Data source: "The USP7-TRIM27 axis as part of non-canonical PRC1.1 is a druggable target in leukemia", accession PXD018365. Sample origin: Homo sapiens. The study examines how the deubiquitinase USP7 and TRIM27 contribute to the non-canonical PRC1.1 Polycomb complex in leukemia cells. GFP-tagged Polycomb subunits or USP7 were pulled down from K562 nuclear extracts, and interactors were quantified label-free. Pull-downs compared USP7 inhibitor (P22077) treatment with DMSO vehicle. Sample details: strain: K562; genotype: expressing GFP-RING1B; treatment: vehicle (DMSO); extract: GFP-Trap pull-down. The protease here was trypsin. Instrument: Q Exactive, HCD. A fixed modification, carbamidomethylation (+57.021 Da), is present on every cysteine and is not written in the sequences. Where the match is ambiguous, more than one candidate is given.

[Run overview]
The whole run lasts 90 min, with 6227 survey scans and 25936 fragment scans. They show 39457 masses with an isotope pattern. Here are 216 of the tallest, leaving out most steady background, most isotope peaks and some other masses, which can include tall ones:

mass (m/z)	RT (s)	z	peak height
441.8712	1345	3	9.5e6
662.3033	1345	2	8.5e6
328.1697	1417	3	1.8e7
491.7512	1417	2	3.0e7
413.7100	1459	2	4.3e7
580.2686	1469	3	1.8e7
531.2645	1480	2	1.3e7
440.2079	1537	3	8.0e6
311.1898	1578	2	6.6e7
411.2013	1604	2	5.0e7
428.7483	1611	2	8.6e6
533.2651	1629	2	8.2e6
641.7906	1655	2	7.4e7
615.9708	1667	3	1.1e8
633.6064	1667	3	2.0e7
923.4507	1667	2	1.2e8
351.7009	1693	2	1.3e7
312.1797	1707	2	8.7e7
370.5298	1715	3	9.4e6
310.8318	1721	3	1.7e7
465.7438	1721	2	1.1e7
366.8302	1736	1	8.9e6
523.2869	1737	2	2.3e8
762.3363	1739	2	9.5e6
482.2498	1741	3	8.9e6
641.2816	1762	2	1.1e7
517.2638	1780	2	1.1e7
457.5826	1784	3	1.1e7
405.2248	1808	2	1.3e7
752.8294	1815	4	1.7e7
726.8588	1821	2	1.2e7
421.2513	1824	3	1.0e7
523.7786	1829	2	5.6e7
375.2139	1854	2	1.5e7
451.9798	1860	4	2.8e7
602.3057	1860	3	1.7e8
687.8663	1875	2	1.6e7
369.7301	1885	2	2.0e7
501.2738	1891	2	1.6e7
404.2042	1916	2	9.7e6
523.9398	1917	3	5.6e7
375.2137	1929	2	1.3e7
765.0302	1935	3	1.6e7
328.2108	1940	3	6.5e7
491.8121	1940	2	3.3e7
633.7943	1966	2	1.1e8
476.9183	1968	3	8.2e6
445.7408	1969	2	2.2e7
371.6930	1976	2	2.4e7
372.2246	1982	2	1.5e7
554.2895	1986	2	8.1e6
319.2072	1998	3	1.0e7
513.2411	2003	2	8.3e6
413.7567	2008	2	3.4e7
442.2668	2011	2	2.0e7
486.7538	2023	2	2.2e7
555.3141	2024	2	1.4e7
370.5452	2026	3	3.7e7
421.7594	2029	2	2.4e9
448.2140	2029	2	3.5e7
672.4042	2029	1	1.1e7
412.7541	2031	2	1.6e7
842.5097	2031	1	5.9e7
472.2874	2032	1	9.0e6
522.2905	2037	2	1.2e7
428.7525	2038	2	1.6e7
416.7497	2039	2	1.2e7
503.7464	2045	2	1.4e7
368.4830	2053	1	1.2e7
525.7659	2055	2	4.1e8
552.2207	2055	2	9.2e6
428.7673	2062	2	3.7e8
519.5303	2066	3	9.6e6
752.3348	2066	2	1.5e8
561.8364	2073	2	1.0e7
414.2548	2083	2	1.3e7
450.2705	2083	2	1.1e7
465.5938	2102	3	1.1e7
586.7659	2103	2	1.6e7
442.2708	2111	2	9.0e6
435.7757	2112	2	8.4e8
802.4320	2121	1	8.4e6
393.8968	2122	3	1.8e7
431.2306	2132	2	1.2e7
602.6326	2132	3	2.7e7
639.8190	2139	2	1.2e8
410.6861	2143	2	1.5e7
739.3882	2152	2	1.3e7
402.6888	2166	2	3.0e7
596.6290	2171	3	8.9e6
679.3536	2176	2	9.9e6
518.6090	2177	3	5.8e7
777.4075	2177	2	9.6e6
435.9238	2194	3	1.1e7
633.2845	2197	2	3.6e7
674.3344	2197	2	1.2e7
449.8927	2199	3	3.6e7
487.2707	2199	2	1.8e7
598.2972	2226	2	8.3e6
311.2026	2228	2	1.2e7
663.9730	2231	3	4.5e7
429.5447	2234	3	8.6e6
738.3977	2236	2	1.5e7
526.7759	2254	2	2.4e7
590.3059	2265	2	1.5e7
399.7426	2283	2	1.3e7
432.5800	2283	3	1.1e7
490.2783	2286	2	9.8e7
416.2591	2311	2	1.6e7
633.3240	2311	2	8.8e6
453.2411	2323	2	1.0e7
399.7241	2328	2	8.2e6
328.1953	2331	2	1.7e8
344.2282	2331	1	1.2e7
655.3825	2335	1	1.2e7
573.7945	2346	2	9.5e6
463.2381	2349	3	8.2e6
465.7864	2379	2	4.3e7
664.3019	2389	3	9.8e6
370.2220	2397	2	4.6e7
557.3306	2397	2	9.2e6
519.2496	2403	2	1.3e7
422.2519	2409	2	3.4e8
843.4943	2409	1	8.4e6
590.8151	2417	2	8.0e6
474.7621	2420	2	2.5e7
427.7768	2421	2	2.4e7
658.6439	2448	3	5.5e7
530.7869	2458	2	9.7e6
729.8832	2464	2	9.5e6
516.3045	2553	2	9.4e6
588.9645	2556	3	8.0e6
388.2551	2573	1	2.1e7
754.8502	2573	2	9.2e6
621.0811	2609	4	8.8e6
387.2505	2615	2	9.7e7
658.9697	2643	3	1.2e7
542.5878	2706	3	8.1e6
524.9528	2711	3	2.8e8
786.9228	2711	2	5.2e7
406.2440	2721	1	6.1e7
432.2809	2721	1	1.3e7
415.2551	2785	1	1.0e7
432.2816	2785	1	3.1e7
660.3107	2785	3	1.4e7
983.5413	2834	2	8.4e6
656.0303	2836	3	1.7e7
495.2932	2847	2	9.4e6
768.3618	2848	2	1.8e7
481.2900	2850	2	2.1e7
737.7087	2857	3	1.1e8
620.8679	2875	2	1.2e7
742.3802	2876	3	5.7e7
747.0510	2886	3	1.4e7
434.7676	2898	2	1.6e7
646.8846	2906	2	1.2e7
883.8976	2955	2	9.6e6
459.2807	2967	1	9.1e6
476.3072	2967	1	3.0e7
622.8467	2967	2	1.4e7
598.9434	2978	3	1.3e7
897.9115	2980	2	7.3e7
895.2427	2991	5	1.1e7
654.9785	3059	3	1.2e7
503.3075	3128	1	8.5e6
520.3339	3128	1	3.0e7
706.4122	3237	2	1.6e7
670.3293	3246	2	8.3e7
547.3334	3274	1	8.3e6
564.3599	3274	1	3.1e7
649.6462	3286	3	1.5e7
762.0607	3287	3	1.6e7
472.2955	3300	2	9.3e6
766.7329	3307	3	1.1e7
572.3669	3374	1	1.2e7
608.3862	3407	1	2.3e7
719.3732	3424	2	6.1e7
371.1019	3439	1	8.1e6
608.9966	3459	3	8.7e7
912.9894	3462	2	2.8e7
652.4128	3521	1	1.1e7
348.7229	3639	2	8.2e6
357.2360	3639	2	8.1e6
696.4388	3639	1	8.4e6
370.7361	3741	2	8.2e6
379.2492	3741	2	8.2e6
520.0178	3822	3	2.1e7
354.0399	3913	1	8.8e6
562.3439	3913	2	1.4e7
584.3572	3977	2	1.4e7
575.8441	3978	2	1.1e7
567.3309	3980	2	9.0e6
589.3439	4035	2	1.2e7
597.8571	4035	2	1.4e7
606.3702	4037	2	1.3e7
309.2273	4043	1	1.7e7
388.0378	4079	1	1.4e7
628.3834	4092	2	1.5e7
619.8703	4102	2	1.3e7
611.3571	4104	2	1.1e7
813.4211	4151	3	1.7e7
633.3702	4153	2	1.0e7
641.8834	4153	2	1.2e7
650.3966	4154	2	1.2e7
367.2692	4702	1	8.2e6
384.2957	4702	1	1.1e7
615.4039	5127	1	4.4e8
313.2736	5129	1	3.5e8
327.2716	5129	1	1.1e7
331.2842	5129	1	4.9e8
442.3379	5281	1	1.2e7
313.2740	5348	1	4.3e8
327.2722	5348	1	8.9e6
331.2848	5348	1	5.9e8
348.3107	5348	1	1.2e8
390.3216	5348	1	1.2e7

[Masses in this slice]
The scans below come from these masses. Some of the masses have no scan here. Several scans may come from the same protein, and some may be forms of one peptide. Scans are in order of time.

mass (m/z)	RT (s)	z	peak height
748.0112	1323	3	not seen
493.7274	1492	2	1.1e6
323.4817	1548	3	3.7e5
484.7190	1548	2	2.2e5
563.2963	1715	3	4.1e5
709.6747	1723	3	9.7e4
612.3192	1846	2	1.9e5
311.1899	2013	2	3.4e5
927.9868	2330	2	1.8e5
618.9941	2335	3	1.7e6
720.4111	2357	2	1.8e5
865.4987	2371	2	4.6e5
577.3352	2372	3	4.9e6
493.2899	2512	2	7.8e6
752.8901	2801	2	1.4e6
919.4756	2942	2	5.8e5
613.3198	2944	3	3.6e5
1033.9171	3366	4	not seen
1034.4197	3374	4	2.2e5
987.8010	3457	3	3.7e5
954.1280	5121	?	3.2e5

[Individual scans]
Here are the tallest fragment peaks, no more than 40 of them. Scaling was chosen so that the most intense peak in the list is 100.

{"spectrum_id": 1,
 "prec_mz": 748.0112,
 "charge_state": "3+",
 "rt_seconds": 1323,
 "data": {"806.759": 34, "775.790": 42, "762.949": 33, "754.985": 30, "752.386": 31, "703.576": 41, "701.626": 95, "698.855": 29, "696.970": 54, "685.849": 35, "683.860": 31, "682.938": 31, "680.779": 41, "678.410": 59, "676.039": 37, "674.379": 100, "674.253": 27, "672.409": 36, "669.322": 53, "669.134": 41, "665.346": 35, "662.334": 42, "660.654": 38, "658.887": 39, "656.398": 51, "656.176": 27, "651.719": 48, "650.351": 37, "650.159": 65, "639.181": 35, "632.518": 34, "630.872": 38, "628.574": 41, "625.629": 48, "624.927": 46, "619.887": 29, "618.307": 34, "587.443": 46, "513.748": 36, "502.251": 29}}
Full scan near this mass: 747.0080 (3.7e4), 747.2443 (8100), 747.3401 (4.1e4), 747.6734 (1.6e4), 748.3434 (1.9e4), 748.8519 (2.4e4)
Sequences that fit: no confident match

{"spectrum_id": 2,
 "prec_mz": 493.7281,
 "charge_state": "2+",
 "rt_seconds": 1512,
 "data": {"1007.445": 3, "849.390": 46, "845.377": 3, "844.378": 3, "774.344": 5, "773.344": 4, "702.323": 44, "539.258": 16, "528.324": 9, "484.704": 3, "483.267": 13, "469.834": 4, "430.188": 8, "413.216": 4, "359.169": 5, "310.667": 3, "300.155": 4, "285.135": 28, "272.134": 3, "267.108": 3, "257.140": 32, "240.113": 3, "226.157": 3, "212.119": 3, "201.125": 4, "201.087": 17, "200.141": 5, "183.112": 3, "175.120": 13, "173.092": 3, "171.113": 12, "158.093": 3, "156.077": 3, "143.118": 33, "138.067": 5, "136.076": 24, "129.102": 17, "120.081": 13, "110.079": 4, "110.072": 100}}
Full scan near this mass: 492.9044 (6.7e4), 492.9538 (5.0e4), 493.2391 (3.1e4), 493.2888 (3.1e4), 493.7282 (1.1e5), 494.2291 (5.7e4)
Sequences that fit:
* HFYYSNR (99%)
From: Polycomb group RING finger protein 6 (PCGF6, Q9BYE7)
Fragment annotation: Imm-H at 110.072 | Imm-F at 120.081 | Imm-Y at 136.076 | y1-NH3 at 158.093 | y1 at 175.120 | a2 at 257.140 | y2-NH3 at 272.134 | b2 at 285.135 | y3-NH3 at 359.169 | b3-H2O at 430.188 | y4 at 539.258 | y5 at 702.323 | y6 at 849.390

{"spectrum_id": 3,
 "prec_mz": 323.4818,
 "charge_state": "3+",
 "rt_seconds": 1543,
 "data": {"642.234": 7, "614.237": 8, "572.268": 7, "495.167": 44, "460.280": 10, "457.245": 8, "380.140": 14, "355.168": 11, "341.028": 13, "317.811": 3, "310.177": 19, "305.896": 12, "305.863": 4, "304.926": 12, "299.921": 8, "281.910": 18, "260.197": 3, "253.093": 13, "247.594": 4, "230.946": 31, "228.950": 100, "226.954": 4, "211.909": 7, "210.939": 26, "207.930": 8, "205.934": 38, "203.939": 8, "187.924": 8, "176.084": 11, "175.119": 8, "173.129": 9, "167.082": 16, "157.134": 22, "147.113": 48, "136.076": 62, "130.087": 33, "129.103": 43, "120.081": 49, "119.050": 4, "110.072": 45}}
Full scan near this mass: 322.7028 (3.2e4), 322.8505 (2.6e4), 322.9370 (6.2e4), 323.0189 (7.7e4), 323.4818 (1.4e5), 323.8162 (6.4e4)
Sequences that fit:
* QMHDFYK (99%)
From: Polycomb group RING finger protein 6 (PCGF6, Q9BYE7)
Fragment annotation: Imm-H at 110.072 | Imm-F at 120.081 | y1-H2O at 129.103 | y1-NH3 at 130.087 | Imm-Y at 136.076 | y1 at 147.113 | b4-H2O++ at 247.594 | internal HD at 253.093 | y2 at 310.177 | parent-NH3+++ at 317.811 | y5++ at 355.168 | b3-NH3 at 380.140 | y3 at 457.245 | b4-NH3 at 495.167 | y4 at 572.268 | b5-NH3 at 642.234

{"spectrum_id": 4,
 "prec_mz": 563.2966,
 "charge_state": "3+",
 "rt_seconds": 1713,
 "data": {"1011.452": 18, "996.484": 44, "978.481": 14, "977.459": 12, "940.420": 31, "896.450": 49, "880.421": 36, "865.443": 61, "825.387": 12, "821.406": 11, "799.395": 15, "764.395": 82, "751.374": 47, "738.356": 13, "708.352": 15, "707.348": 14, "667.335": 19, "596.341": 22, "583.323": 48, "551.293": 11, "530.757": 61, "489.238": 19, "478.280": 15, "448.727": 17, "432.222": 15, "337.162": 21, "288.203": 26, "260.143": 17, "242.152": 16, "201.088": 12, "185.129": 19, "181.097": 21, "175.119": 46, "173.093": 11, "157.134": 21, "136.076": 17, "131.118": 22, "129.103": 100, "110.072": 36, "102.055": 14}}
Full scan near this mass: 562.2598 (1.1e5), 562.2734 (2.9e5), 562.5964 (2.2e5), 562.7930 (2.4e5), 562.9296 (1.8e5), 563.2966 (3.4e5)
Sequences that fit: not identified

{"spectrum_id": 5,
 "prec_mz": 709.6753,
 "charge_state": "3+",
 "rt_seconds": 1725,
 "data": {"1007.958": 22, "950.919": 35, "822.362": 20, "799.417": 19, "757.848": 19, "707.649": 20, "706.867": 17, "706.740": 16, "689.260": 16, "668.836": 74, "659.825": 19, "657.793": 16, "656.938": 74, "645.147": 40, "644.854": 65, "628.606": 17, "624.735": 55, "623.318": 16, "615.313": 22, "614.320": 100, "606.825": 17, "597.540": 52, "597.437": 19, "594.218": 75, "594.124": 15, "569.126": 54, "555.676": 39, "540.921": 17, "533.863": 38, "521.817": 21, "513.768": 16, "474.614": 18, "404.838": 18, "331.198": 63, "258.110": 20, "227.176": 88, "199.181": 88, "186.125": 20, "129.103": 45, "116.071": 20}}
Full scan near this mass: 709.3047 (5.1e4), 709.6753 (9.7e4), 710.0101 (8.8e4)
Sequences that fit:
* ILEQEEEEEQAGKPGEPSK (90%)
From: Serrate RNA effector molecule homolog (SRRT, Q9BXP5)
Fragment annotation: y1-H2O at 129.103 | a2 at 199.181 | b2 at 227.176 | y3 at 331.198 | y6 at 614.320 | y14++ at 757.848 | y8 at 799.417 | y15++ at 822.362 | y17++ at 950.919

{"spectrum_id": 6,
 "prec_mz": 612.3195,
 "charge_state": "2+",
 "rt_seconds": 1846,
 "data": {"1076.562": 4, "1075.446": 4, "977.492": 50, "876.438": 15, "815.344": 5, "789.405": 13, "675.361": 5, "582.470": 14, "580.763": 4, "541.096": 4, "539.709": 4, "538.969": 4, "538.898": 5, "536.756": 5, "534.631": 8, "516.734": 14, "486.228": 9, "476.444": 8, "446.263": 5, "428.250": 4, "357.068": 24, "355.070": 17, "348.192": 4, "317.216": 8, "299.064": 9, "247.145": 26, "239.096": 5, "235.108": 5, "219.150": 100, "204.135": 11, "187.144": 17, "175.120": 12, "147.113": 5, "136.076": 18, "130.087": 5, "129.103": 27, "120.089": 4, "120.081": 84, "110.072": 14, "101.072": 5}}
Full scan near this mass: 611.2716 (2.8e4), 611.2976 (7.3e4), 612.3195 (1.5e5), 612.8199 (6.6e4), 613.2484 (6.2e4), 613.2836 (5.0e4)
Sequences that fit:
* FVTSNTQELGK (99%)
From: Serrate RNA effector molecule homolog (SRRT, Q9BXP5)
Fragment annotation: Imm-Q at 101.072 | Imm-F at 120.081 | y1-H2O at 129.103 | y1-NH3 at 130.087 | y1 at 147.113 | y2 at 204.135 | a2 at 219.150 | b2 at 247.145 | y3 at 317.216 | b3 at 348.192 | y4-H2O at 428.250 | y4 at 446.263 | y6 at 675.361 | y7 at 789.405 | y8 at 876.438 | y9 at 977.492 | y10 at 1076.562

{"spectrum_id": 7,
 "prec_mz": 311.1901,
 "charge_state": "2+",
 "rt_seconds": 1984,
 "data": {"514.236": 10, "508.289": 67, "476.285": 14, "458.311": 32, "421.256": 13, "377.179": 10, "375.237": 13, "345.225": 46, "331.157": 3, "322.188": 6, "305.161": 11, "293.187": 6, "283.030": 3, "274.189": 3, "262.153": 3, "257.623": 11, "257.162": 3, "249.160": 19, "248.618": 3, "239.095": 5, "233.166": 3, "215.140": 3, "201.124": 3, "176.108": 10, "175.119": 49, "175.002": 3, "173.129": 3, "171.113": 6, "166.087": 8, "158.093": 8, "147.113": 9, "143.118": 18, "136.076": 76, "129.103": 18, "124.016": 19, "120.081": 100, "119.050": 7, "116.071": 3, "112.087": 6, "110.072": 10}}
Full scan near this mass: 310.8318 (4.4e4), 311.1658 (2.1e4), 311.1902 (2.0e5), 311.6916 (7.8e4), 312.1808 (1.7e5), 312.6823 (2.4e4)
Sequences that fit: no confident match

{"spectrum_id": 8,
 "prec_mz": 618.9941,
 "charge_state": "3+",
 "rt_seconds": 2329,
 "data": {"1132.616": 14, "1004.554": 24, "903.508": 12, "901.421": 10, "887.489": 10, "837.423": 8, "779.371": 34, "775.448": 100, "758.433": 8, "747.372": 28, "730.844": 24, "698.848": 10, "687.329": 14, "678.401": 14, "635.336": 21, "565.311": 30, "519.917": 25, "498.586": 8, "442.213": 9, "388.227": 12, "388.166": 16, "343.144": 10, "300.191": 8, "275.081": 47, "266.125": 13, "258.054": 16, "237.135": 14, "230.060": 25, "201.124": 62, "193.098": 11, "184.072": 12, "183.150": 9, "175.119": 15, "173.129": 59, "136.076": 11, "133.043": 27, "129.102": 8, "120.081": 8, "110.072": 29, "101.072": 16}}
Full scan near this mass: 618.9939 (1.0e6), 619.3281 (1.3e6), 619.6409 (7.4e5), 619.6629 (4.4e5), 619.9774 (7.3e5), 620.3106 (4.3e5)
Sequences that fit:
* CNIVVHQTQPLYNIR (99%)
From: Polycomb group RING finger protein 6 (PCGF6, Q9BYE7)
Fragment annotation: Imm-Q at 101.072 | Imm-H at 110.072 | a1 at 133.043 | Imm-Y at 136.076 | y1 at 175.119 | internal VH at 237.135 | b2-NH3 at 258.054 | internal HQ at 266.125 | b2 at 275.081 | b3 at 388.166 | y6++ at 388.227 | y4 at 565.311 | y10++ at 635.336 | y5 at 678.401 | y6 at 775.448 | y7 at 903.508 | y8 at 1004.554 | y9 at 1132.616

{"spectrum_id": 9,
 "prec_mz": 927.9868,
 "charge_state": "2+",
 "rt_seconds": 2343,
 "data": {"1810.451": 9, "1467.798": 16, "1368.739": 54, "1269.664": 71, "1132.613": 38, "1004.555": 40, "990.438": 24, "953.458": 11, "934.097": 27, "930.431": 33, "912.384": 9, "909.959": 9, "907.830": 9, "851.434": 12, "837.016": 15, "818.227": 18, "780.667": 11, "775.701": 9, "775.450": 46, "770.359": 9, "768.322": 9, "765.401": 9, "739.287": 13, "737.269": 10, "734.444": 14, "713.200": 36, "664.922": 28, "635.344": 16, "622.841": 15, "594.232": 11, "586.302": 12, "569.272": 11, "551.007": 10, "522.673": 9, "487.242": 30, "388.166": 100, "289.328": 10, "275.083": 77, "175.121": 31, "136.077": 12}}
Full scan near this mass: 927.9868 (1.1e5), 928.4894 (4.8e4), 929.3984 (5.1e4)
The same neutral mass as scan 8, at another charge and at about the same time. The peaks in common include that scan's b2, b3, y1, y6, y8, y9 and y10++.
Sequences that fit:
* CNIVVHQTQPLYNIR (99%)
From: Polycomb group RING finger protein 6 (PCGF6, Q9BYE7)
Fragment annotation: Imm-Y at 136.077 | y1 at 175.121 | b2 at 275.083 | b3 at 388.166 | b4 at 487.242 | b5-NH3 at 569.272 | b5 at 586.302 | y10++ at 635.344 | y6 at 775.450 | b7 at 851.434 | y8 at 1004.555 | y9 at 1132.613 | y10 at 1269.664 | y11 at 1368.739 | y12 at 1467.798

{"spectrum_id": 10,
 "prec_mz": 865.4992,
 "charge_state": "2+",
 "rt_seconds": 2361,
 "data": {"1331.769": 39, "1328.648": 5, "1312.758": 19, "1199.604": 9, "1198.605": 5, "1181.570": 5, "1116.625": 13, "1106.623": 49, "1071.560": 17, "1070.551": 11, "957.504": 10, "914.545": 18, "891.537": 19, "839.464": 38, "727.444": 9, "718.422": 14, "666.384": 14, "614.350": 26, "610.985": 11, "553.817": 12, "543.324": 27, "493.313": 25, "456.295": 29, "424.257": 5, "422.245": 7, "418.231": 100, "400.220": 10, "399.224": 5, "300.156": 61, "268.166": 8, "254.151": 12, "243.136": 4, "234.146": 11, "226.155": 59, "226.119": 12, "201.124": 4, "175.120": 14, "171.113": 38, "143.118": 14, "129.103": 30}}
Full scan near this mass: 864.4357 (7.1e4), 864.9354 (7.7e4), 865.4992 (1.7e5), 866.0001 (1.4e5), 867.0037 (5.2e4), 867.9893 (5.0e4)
Sequences that fit:
* GLEVPKPAVPQPVPSSK (99%)
From: Polycomb group RING finger protein 6 (PCGF6, Q9BYE7)
Fragment annotation: y1-H2O at 129.103 | a2 at 143.118 | b2 at 171.113 | internal PQ at 226.119 | internal PK at 226.155 | y2 at 234.146 | internal LE at 243.136 | internal PAV at 268.166 | b3 at 300.156 | b4 at 399.224 | y4-H2O at 400.220 | y4 at 418.231 | internal PKPAV at 493.313 | y11++ at 553.817 | y6 at 614.350 | y13++ at 666.384 | y8 at 839.464 | b9 at 891.537 | y11 at 1106.623 | b13 at 1312.758 | y13 at 1331.769

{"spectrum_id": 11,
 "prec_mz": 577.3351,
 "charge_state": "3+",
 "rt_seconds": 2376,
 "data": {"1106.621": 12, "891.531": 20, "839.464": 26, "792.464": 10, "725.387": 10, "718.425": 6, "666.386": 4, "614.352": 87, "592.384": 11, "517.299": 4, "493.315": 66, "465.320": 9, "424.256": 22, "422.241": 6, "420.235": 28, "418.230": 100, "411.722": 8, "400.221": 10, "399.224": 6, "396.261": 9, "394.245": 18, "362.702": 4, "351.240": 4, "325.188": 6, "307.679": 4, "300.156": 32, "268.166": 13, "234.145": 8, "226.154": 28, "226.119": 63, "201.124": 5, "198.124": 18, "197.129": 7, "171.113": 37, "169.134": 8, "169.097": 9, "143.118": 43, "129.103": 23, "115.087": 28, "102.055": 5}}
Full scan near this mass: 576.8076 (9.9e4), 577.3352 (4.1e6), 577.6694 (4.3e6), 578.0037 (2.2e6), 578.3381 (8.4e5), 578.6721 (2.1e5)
Same neutral mass as scan 10, at another charge and at about the same time. Recurring here: that scan's b4, b9, y2, y4, y6, y8, y11 and y13++.
Sequences that fit:
* GLEVPKPAVPQPVPSSK (99%)
From: Polycomb group RING finger protein 6 (PCGF6, Q9BYE7)
Fragment annotation: Imm-E at 102.055 | y1-H2O at 129.103 | a2 at 143.118 | internal PA at 169.097 | internal VP-CO at 169.134 | b2 at 171.113 | internal VP at 197.129 | internal PQ-CO at 198.124 | internal PQ at 226.119 | internal PK at 226.154 | y2 at 234.145 | internal PAV at 268.166 | b3 at 300.156 | y6++ at 307.679 | internal VPQ at 325.188 | y7-H2O++ at 362.702 | internal PKPA at 394.245 | internal KPAV at 396.261 | b4 at 399.224 | y4-H2O at 400.221 | y8-NH3++ at 411.722 | y4 at 418.230 | y8++ at 420.235 | internal VPQP at 422.241 | internal PKPAV at 493.315 | y5 at 517.299 | y6 at 614.352 | y13++ at 666.386 | y7-NH3 at 725.387 | b8 at 792.464 | y8 at 839.464 | b9 at 891.531 | y11 at 1106.621

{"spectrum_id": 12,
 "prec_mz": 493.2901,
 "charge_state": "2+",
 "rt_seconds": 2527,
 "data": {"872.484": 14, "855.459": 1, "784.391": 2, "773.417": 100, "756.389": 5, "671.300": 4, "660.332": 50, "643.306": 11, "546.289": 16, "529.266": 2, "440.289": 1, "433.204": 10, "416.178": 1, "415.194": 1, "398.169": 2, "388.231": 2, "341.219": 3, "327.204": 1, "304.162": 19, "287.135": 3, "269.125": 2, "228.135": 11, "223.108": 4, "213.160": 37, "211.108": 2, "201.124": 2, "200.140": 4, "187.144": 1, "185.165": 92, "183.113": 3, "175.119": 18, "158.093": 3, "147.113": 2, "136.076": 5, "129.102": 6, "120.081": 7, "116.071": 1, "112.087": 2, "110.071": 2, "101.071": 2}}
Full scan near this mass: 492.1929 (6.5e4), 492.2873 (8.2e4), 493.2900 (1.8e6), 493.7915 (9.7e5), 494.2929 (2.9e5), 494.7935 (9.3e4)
Sequences that fit:
* LVINLEER (99%)
From: Polycomb group RING finger protein 6 (PCGF6, Q9BYE7)
Fragment annotation: Imm-R-NH3 at 112.087 | y1-NH3 at 158.093 | y1 at 175.119 | a2 at 185.165 | internal IN-CO at 200.140 | b2 at 213.160 | internal IN at 228.135 | y2-NH3 at 287.135 | y2 at 304.162 | internal VIN at 327.204 | internal INL at 341.219 | y3-H2O at 415.194 | y3-NH3 at 416.178 | y3 at 433.204 | b4 at 440.289 | y4-NH3 at 529.266 | y4 at 546.289 | y5-NH3 at 643.306 | y5 at 660.332 | y6-NH3 at 756.389 | y6 at 773.417 | y7-NH3 at 855.459 | y7 at 872.484

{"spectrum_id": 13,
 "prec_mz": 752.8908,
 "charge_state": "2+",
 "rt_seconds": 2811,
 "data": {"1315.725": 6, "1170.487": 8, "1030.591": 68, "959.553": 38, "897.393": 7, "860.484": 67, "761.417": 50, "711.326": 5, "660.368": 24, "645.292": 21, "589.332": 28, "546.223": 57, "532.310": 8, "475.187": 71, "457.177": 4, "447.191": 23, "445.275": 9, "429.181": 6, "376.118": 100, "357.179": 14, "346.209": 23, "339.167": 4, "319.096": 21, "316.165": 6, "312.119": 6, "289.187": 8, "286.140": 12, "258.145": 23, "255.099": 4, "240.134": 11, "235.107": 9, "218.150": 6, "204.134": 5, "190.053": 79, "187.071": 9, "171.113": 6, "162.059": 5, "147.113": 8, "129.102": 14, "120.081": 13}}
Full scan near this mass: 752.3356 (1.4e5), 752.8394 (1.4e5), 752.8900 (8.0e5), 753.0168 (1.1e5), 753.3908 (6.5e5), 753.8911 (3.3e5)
Sequences that fit:
* (ac)-M(ox)EGVAVVTAGSVGAAK (99%)
From: Polycomb group RING finger protein 6 (PCGF6, Q9BYE7)
Fragment annotation: y1-H2O at 129.102 | y1 at 147.113 | a1 at 162.059 | internal VA at 171.113 | internal EG at 187.071 | b1 at 190.053 | y2 at 218.150 | b2-CH4SO at 255.099 | internal EGV at 286.140 | y3 at 289.187 | b3-CH4SO at 312.119 | b2 at 319.096 | y4 at 346.209 | internal EGVA at 357.179 | b3 at 376.118 | y5 at 445.275 | a4 at 447.191 | b4-H2O at 457.177 | b4 at 475.187 | y6 at 532.310 | b5 at 546.223 | y7 at 589.332 | b6 at 645.292 | y8 at 660.368 | y9 at 761.417 | y10 at 860.484 | y11 at 959.553 | y12 at 1030.591 | y15 at 1315.725

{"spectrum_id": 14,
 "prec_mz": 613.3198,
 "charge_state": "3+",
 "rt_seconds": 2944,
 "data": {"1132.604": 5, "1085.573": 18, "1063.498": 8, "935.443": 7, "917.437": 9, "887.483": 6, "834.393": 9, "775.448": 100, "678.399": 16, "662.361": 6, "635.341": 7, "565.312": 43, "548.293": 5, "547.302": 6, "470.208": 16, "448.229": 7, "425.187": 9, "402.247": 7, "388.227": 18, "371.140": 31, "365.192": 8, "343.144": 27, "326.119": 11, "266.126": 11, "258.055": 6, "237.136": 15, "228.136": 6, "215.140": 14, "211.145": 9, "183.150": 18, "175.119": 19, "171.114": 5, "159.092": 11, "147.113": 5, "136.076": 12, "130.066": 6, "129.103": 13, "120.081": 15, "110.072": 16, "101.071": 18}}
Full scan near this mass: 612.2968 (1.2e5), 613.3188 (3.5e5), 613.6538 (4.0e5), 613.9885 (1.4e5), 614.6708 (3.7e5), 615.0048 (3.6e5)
Relative to scan 9, this peptide measures about 17.02 Da lighter. Recurring here: that scan's y1, y6, y9 and y10++. Shifted by that mass: scan 9's b2 to 258.055, b3 to 371.140, b7 to 834.393.
Sequences that fit:
* CN(-nh3)IVVHQTQPLYNIR (75%)
From: Polycomb group RING finger protein 6 (PCGF6, Q9BYE7), if the peptide is right
Fragment annotation: Imm-Q at 101.071 | Imm-H at 110.072 | Imm-Y at 136.076 | y1 at 175.119 | internal PL-CO at 183.150 | internal PL at 211.145 | internal NI at 228.136 | internal VH at 237.136 | b2 at 258.055 | internal HQ at 266.126 | a3 at 343.144 | internal VHQ at 365.192 | b3 at 371.140 | y6++ at 388.227 | y3 at 402.247 | b4 at 470.208 | y4-H2O at 547.302 | y4 at 565.312 | y10++ at 635.341 | y5 at 678.399 | y6 at 775.448 | b7 at 834.393 | b8-H2O at 917.437 | b8 at 935.443 | b9 at 1063.498 | y9 at 1132.604

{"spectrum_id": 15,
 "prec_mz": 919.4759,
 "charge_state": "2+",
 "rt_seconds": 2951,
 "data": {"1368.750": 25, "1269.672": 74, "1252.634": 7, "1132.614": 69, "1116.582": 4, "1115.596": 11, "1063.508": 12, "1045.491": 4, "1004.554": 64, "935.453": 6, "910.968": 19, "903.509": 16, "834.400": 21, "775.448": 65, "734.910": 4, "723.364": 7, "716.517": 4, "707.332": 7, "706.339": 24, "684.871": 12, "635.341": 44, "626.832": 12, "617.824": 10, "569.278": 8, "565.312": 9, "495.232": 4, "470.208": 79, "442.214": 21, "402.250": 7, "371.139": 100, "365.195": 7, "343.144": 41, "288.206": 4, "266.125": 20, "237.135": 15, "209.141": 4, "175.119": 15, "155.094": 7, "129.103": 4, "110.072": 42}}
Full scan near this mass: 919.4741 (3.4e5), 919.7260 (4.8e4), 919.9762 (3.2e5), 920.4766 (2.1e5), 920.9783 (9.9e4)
Relative to scan 9, the neutral mass is about 17.02 Da lighter. Shared peaks include scan 9's y1, y6, y8, y9, y10, y10++ and y11. Shifted by that mass: that scan's b3 to 371.139, b5 to 569.278, b7 to 834.400.
Sequences that fit:
* CN(-nh3)IVVHQTQPLYNIR (75%)
From: Polycomb group RING finger protein 6 (PCGF6, Q9BYE7), if the peptide is right
Fragment annotation: Imm-H at 110.072 | y1 at 175.119 | internal VH-CO at 209.141 | internal VH at 237.135 | internal HQ at 266.125 | y2 at 288.206 | a3 at 343.144 | internal VHQ at 365.195 | b3 at 371.139 | y3 at 402.250 | a4 at 442.214 | b4 at 470.208 | internal HQTQ at 495.232 | y4 at 565.312 | b5 at 569.278 | y10-NH3++ at 626.832 | y10++ at 635.341 | y11++ at 684.871 | b6 at 706.339 | y6 at 775.448 | b7 at 834.400 | y7 at 903.509 | parent-NH3++ at 910.968 | b8 at 935.453 | y8 at 1004.554 | b9-H2O at 1045.491 | b9 at 1063.508 | y9-NH3 at 1115.596 | y9 at 1132.614 | y10-NH3 at 1252.634 | y10 at 1269.672 | y11 at 1368.750

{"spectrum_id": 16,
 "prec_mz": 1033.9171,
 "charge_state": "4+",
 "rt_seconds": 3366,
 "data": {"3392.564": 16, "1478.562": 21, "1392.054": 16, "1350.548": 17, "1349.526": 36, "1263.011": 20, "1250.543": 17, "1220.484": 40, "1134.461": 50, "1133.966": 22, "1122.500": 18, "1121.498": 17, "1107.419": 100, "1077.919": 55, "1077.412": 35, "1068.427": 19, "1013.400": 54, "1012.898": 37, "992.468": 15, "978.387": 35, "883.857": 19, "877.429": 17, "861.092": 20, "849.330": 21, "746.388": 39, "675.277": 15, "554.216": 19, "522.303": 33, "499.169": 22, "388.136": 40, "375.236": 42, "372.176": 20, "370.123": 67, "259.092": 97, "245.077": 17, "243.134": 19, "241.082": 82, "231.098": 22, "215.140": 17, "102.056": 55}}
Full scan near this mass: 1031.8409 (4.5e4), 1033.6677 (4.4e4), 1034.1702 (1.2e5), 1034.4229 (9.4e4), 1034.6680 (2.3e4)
Sequences that fit:
* GRFEDEDEELEEEEELEEEEEEEEEDMSHFSLR with an M+1 precursor (99%)
From: Polycomb group RING finger protein 6 (PCGF6, Q9BYE7)
Fragment annotation: Imm-E at 102.056 | internal EL-CO at 215.140 | internal EE-CO at 231.098 | internal EE-H2O at 241.082 | internal EL at 243.134 | internal ED at 245.077 | internal EE at 259.092 | internal EEE-H2O at 370.123 | internal EEL at 372.176 | y3 at 375.236 | internal EEE at 388.136 | y4 at 522.303 | b9++ at 554.216 | b11++ at 675.277 | y6 at 746.388 | b7 at 849.330 | y7 at 877.429 | y14++ at 883.857 | b8 at 978.387 | y8 at 992.468 | y16++ at 1012.898 | y16++ iso1 at 1013.400 | y17-H2O++ at 1068.427 | y17++ at 1077.412 | y17++ iso1 at 1077.919 | b9 at 1107.419 | y9 at 1121.498 | y9 iso1 at 1122.500 | y18++ at 1133.966 | y18++ iso1 at 1134.461 | b10 at 1220.484 | y10 at 1250.543 | y20++ at 1263.011 | b11 at 1349.526 | y22++ at 1392.054 | b12 at 1478.562

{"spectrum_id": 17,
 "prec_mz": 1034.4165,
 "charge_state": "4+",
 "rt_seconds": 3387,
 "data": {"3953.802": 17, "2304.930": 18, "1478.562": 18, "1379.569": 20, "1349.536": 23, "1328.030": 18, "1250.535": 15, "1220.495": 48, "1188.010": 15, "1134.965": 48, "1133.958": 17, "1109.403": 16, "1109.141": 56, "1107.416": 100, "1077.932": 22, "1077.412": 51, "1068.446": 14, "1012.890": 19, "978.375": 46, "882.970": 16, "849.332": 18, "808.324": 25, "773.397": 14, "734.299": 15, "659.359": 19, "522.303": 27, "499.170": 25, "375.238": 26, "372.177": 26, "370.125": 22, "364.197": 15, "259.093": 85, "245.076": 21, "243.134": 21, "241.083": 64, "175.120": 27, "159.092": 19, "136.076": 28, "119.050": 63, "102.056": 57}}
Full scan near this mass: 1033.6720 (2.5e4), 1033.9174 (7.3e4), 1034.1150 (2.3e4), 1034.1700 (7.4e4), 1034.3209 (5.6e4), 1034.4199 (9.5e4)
Sequences that fit:
* GRFEDEDEELEEEEELEEEEEEEEEDMSHFSLR with an M+3 precursor (90%)
From: Polycomb group RING finger protein 6 (PCGF6, Q9BYE7)
Fragment annotation: Imm-E at 102.056 | y1 at 175.120 | y3 at 375.238 | y4 at 522.303 | y5 at 659.359 | b6 at 734.299 | b7 at 849.332 | b8 at 978.375 | y16++ at 1012.890 | y17++ at 1077.412 | b9 at 1107.416 | y18++ at 1133.958 | b10 at 1220.495 | y10 at 1250.535 | b11 at 1349.536 | y11 at 1379.569 | b12 at 1478.562

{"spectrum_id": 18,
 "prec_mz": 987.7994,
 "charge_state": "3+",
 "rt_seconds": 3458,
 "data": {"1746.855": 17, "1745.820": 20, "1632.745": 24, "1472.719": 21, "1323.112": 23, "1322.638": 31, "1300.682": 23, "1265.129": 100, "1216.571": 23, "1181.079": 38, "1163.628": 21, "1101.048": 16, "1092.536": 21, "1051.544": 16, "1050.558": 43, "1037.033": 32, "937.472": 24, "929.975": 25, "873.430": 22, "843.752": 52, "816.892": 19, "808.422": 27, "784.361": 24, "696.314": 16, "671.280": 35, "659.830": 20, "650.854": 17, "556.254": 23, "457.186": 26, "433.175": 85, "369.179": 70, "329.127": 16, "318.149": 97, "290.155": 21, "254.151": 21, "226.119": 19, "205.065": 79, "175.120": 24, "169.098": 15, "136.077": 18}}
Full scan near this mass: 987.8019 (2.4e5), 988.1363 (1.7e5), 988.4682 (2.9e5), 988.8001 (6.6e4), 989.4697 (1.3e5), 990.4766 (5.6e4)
Sequences that fit:
* M(ox)GLDPACQVDIICGDHLLEQYQTLR (99%)
From: Polycomb group RING finger protein 6 (PCGF6, Q9BYE7)
Fragment annotation: Imm-Y at 136.077 | internal PA at 169.098 | y1 at 175.120 | b2 at 205.065 | b3-CH4SO at 254.151 | a3 at 290.155 | b3 at 318.149 | internal PAC at 329.127 | b4-CH4SO at 369.179 | b4 at 433.175 | internal PACQ at 457.186 | internal PACQV at 556.254 | y10++ at 650.854 | internal PACQVD at 671.280 | y6 at 808.422 | y13++ at 816.892 | y14++ at 873.430 | y15++ at 929.975 | y7 at 937.472 | y17++ at 1037.033 | y8 at 1050.558 | y18-NH3++ at 1092.536 | y18++ at 1101.048 | y9 at 1163.628 | y19++ at 1181.079 | y20++ at 1216.571 | y21++ at 1265.129 | y10 at 1300.682 | y22++ at 1322.638

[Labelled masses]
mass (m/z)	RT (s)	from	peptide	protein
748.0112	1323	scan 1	not assigned	-
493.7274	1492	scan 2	HFYYSNR	PCGF6
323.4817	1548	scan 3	QMHDFYK	PCGF6
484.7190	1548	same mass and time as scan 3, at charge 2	QMHDFYK	PCGF6
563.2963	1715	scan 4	not assigned	-
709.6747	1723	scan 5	ILEQEEEEEQAGKPGEPSK	SRRT
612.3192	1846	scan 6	FVTSNTQELGK	SRRT
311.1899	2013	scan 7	not assigned	-
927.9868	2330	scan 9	CNIVVHQTQPLYNIR	PCGF6
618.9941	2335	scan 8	CNIVVHQTQPLYNIR	PCGF6
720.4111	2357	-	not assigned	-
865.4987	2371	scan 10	GLEVPKPAVPQPVPSSK	PCGF6
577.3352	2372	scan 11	GLEVPKPAVPQPVPSSK	PCGF6
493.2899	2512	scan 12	LVINLEER	PCGF6
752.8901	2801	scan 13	(ac)-M(ox)EGVAVVTAGSVGAAK	PCGF6
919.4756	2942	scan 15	CN(-nh3)IVVHQTQPLYNIR (uncertain)	PCGF6, if the peptide is right
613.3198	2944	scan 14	CN(-nh3)IVVHQTQPLYNIR (uncertain)	PCGF6, if the peptide is right
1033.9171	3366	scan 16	GRFEDEDEELEEEEELEEEEEEEEEDMSHFSLR with an M+1 precursor	PCGF6
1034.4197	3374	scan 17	GRFEDEDEELEEEEELEEEEEEEEEDMSHFSLR with an M+3 precursor	PCGF6
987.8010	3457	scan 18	M(ox)GLDPACQVDIICGDHLLEQYQTLR	PCGF6
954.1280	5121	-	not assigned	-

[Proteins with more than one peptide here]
- Scans 2, 3, 8, 9, 10, 11, 12, 13, 16, 17 and 18: 8 peptides of Polycomb group RING finger protein 6 (PCGF6, Q9BYE7). These scans cover residues 1-16, 75-107, 162-168, 172-186, 198-205, 209-215, 218-234 and 296-320 of its 350 residues. Scans 14 and 15 may belong here too.
- Scans 5 and 6: 2 peptides of Serrate RNA effector molecule homolog (SRRT, Q9BXP5). These scans cover residues 267-285 and 700-710 of its 876 residues.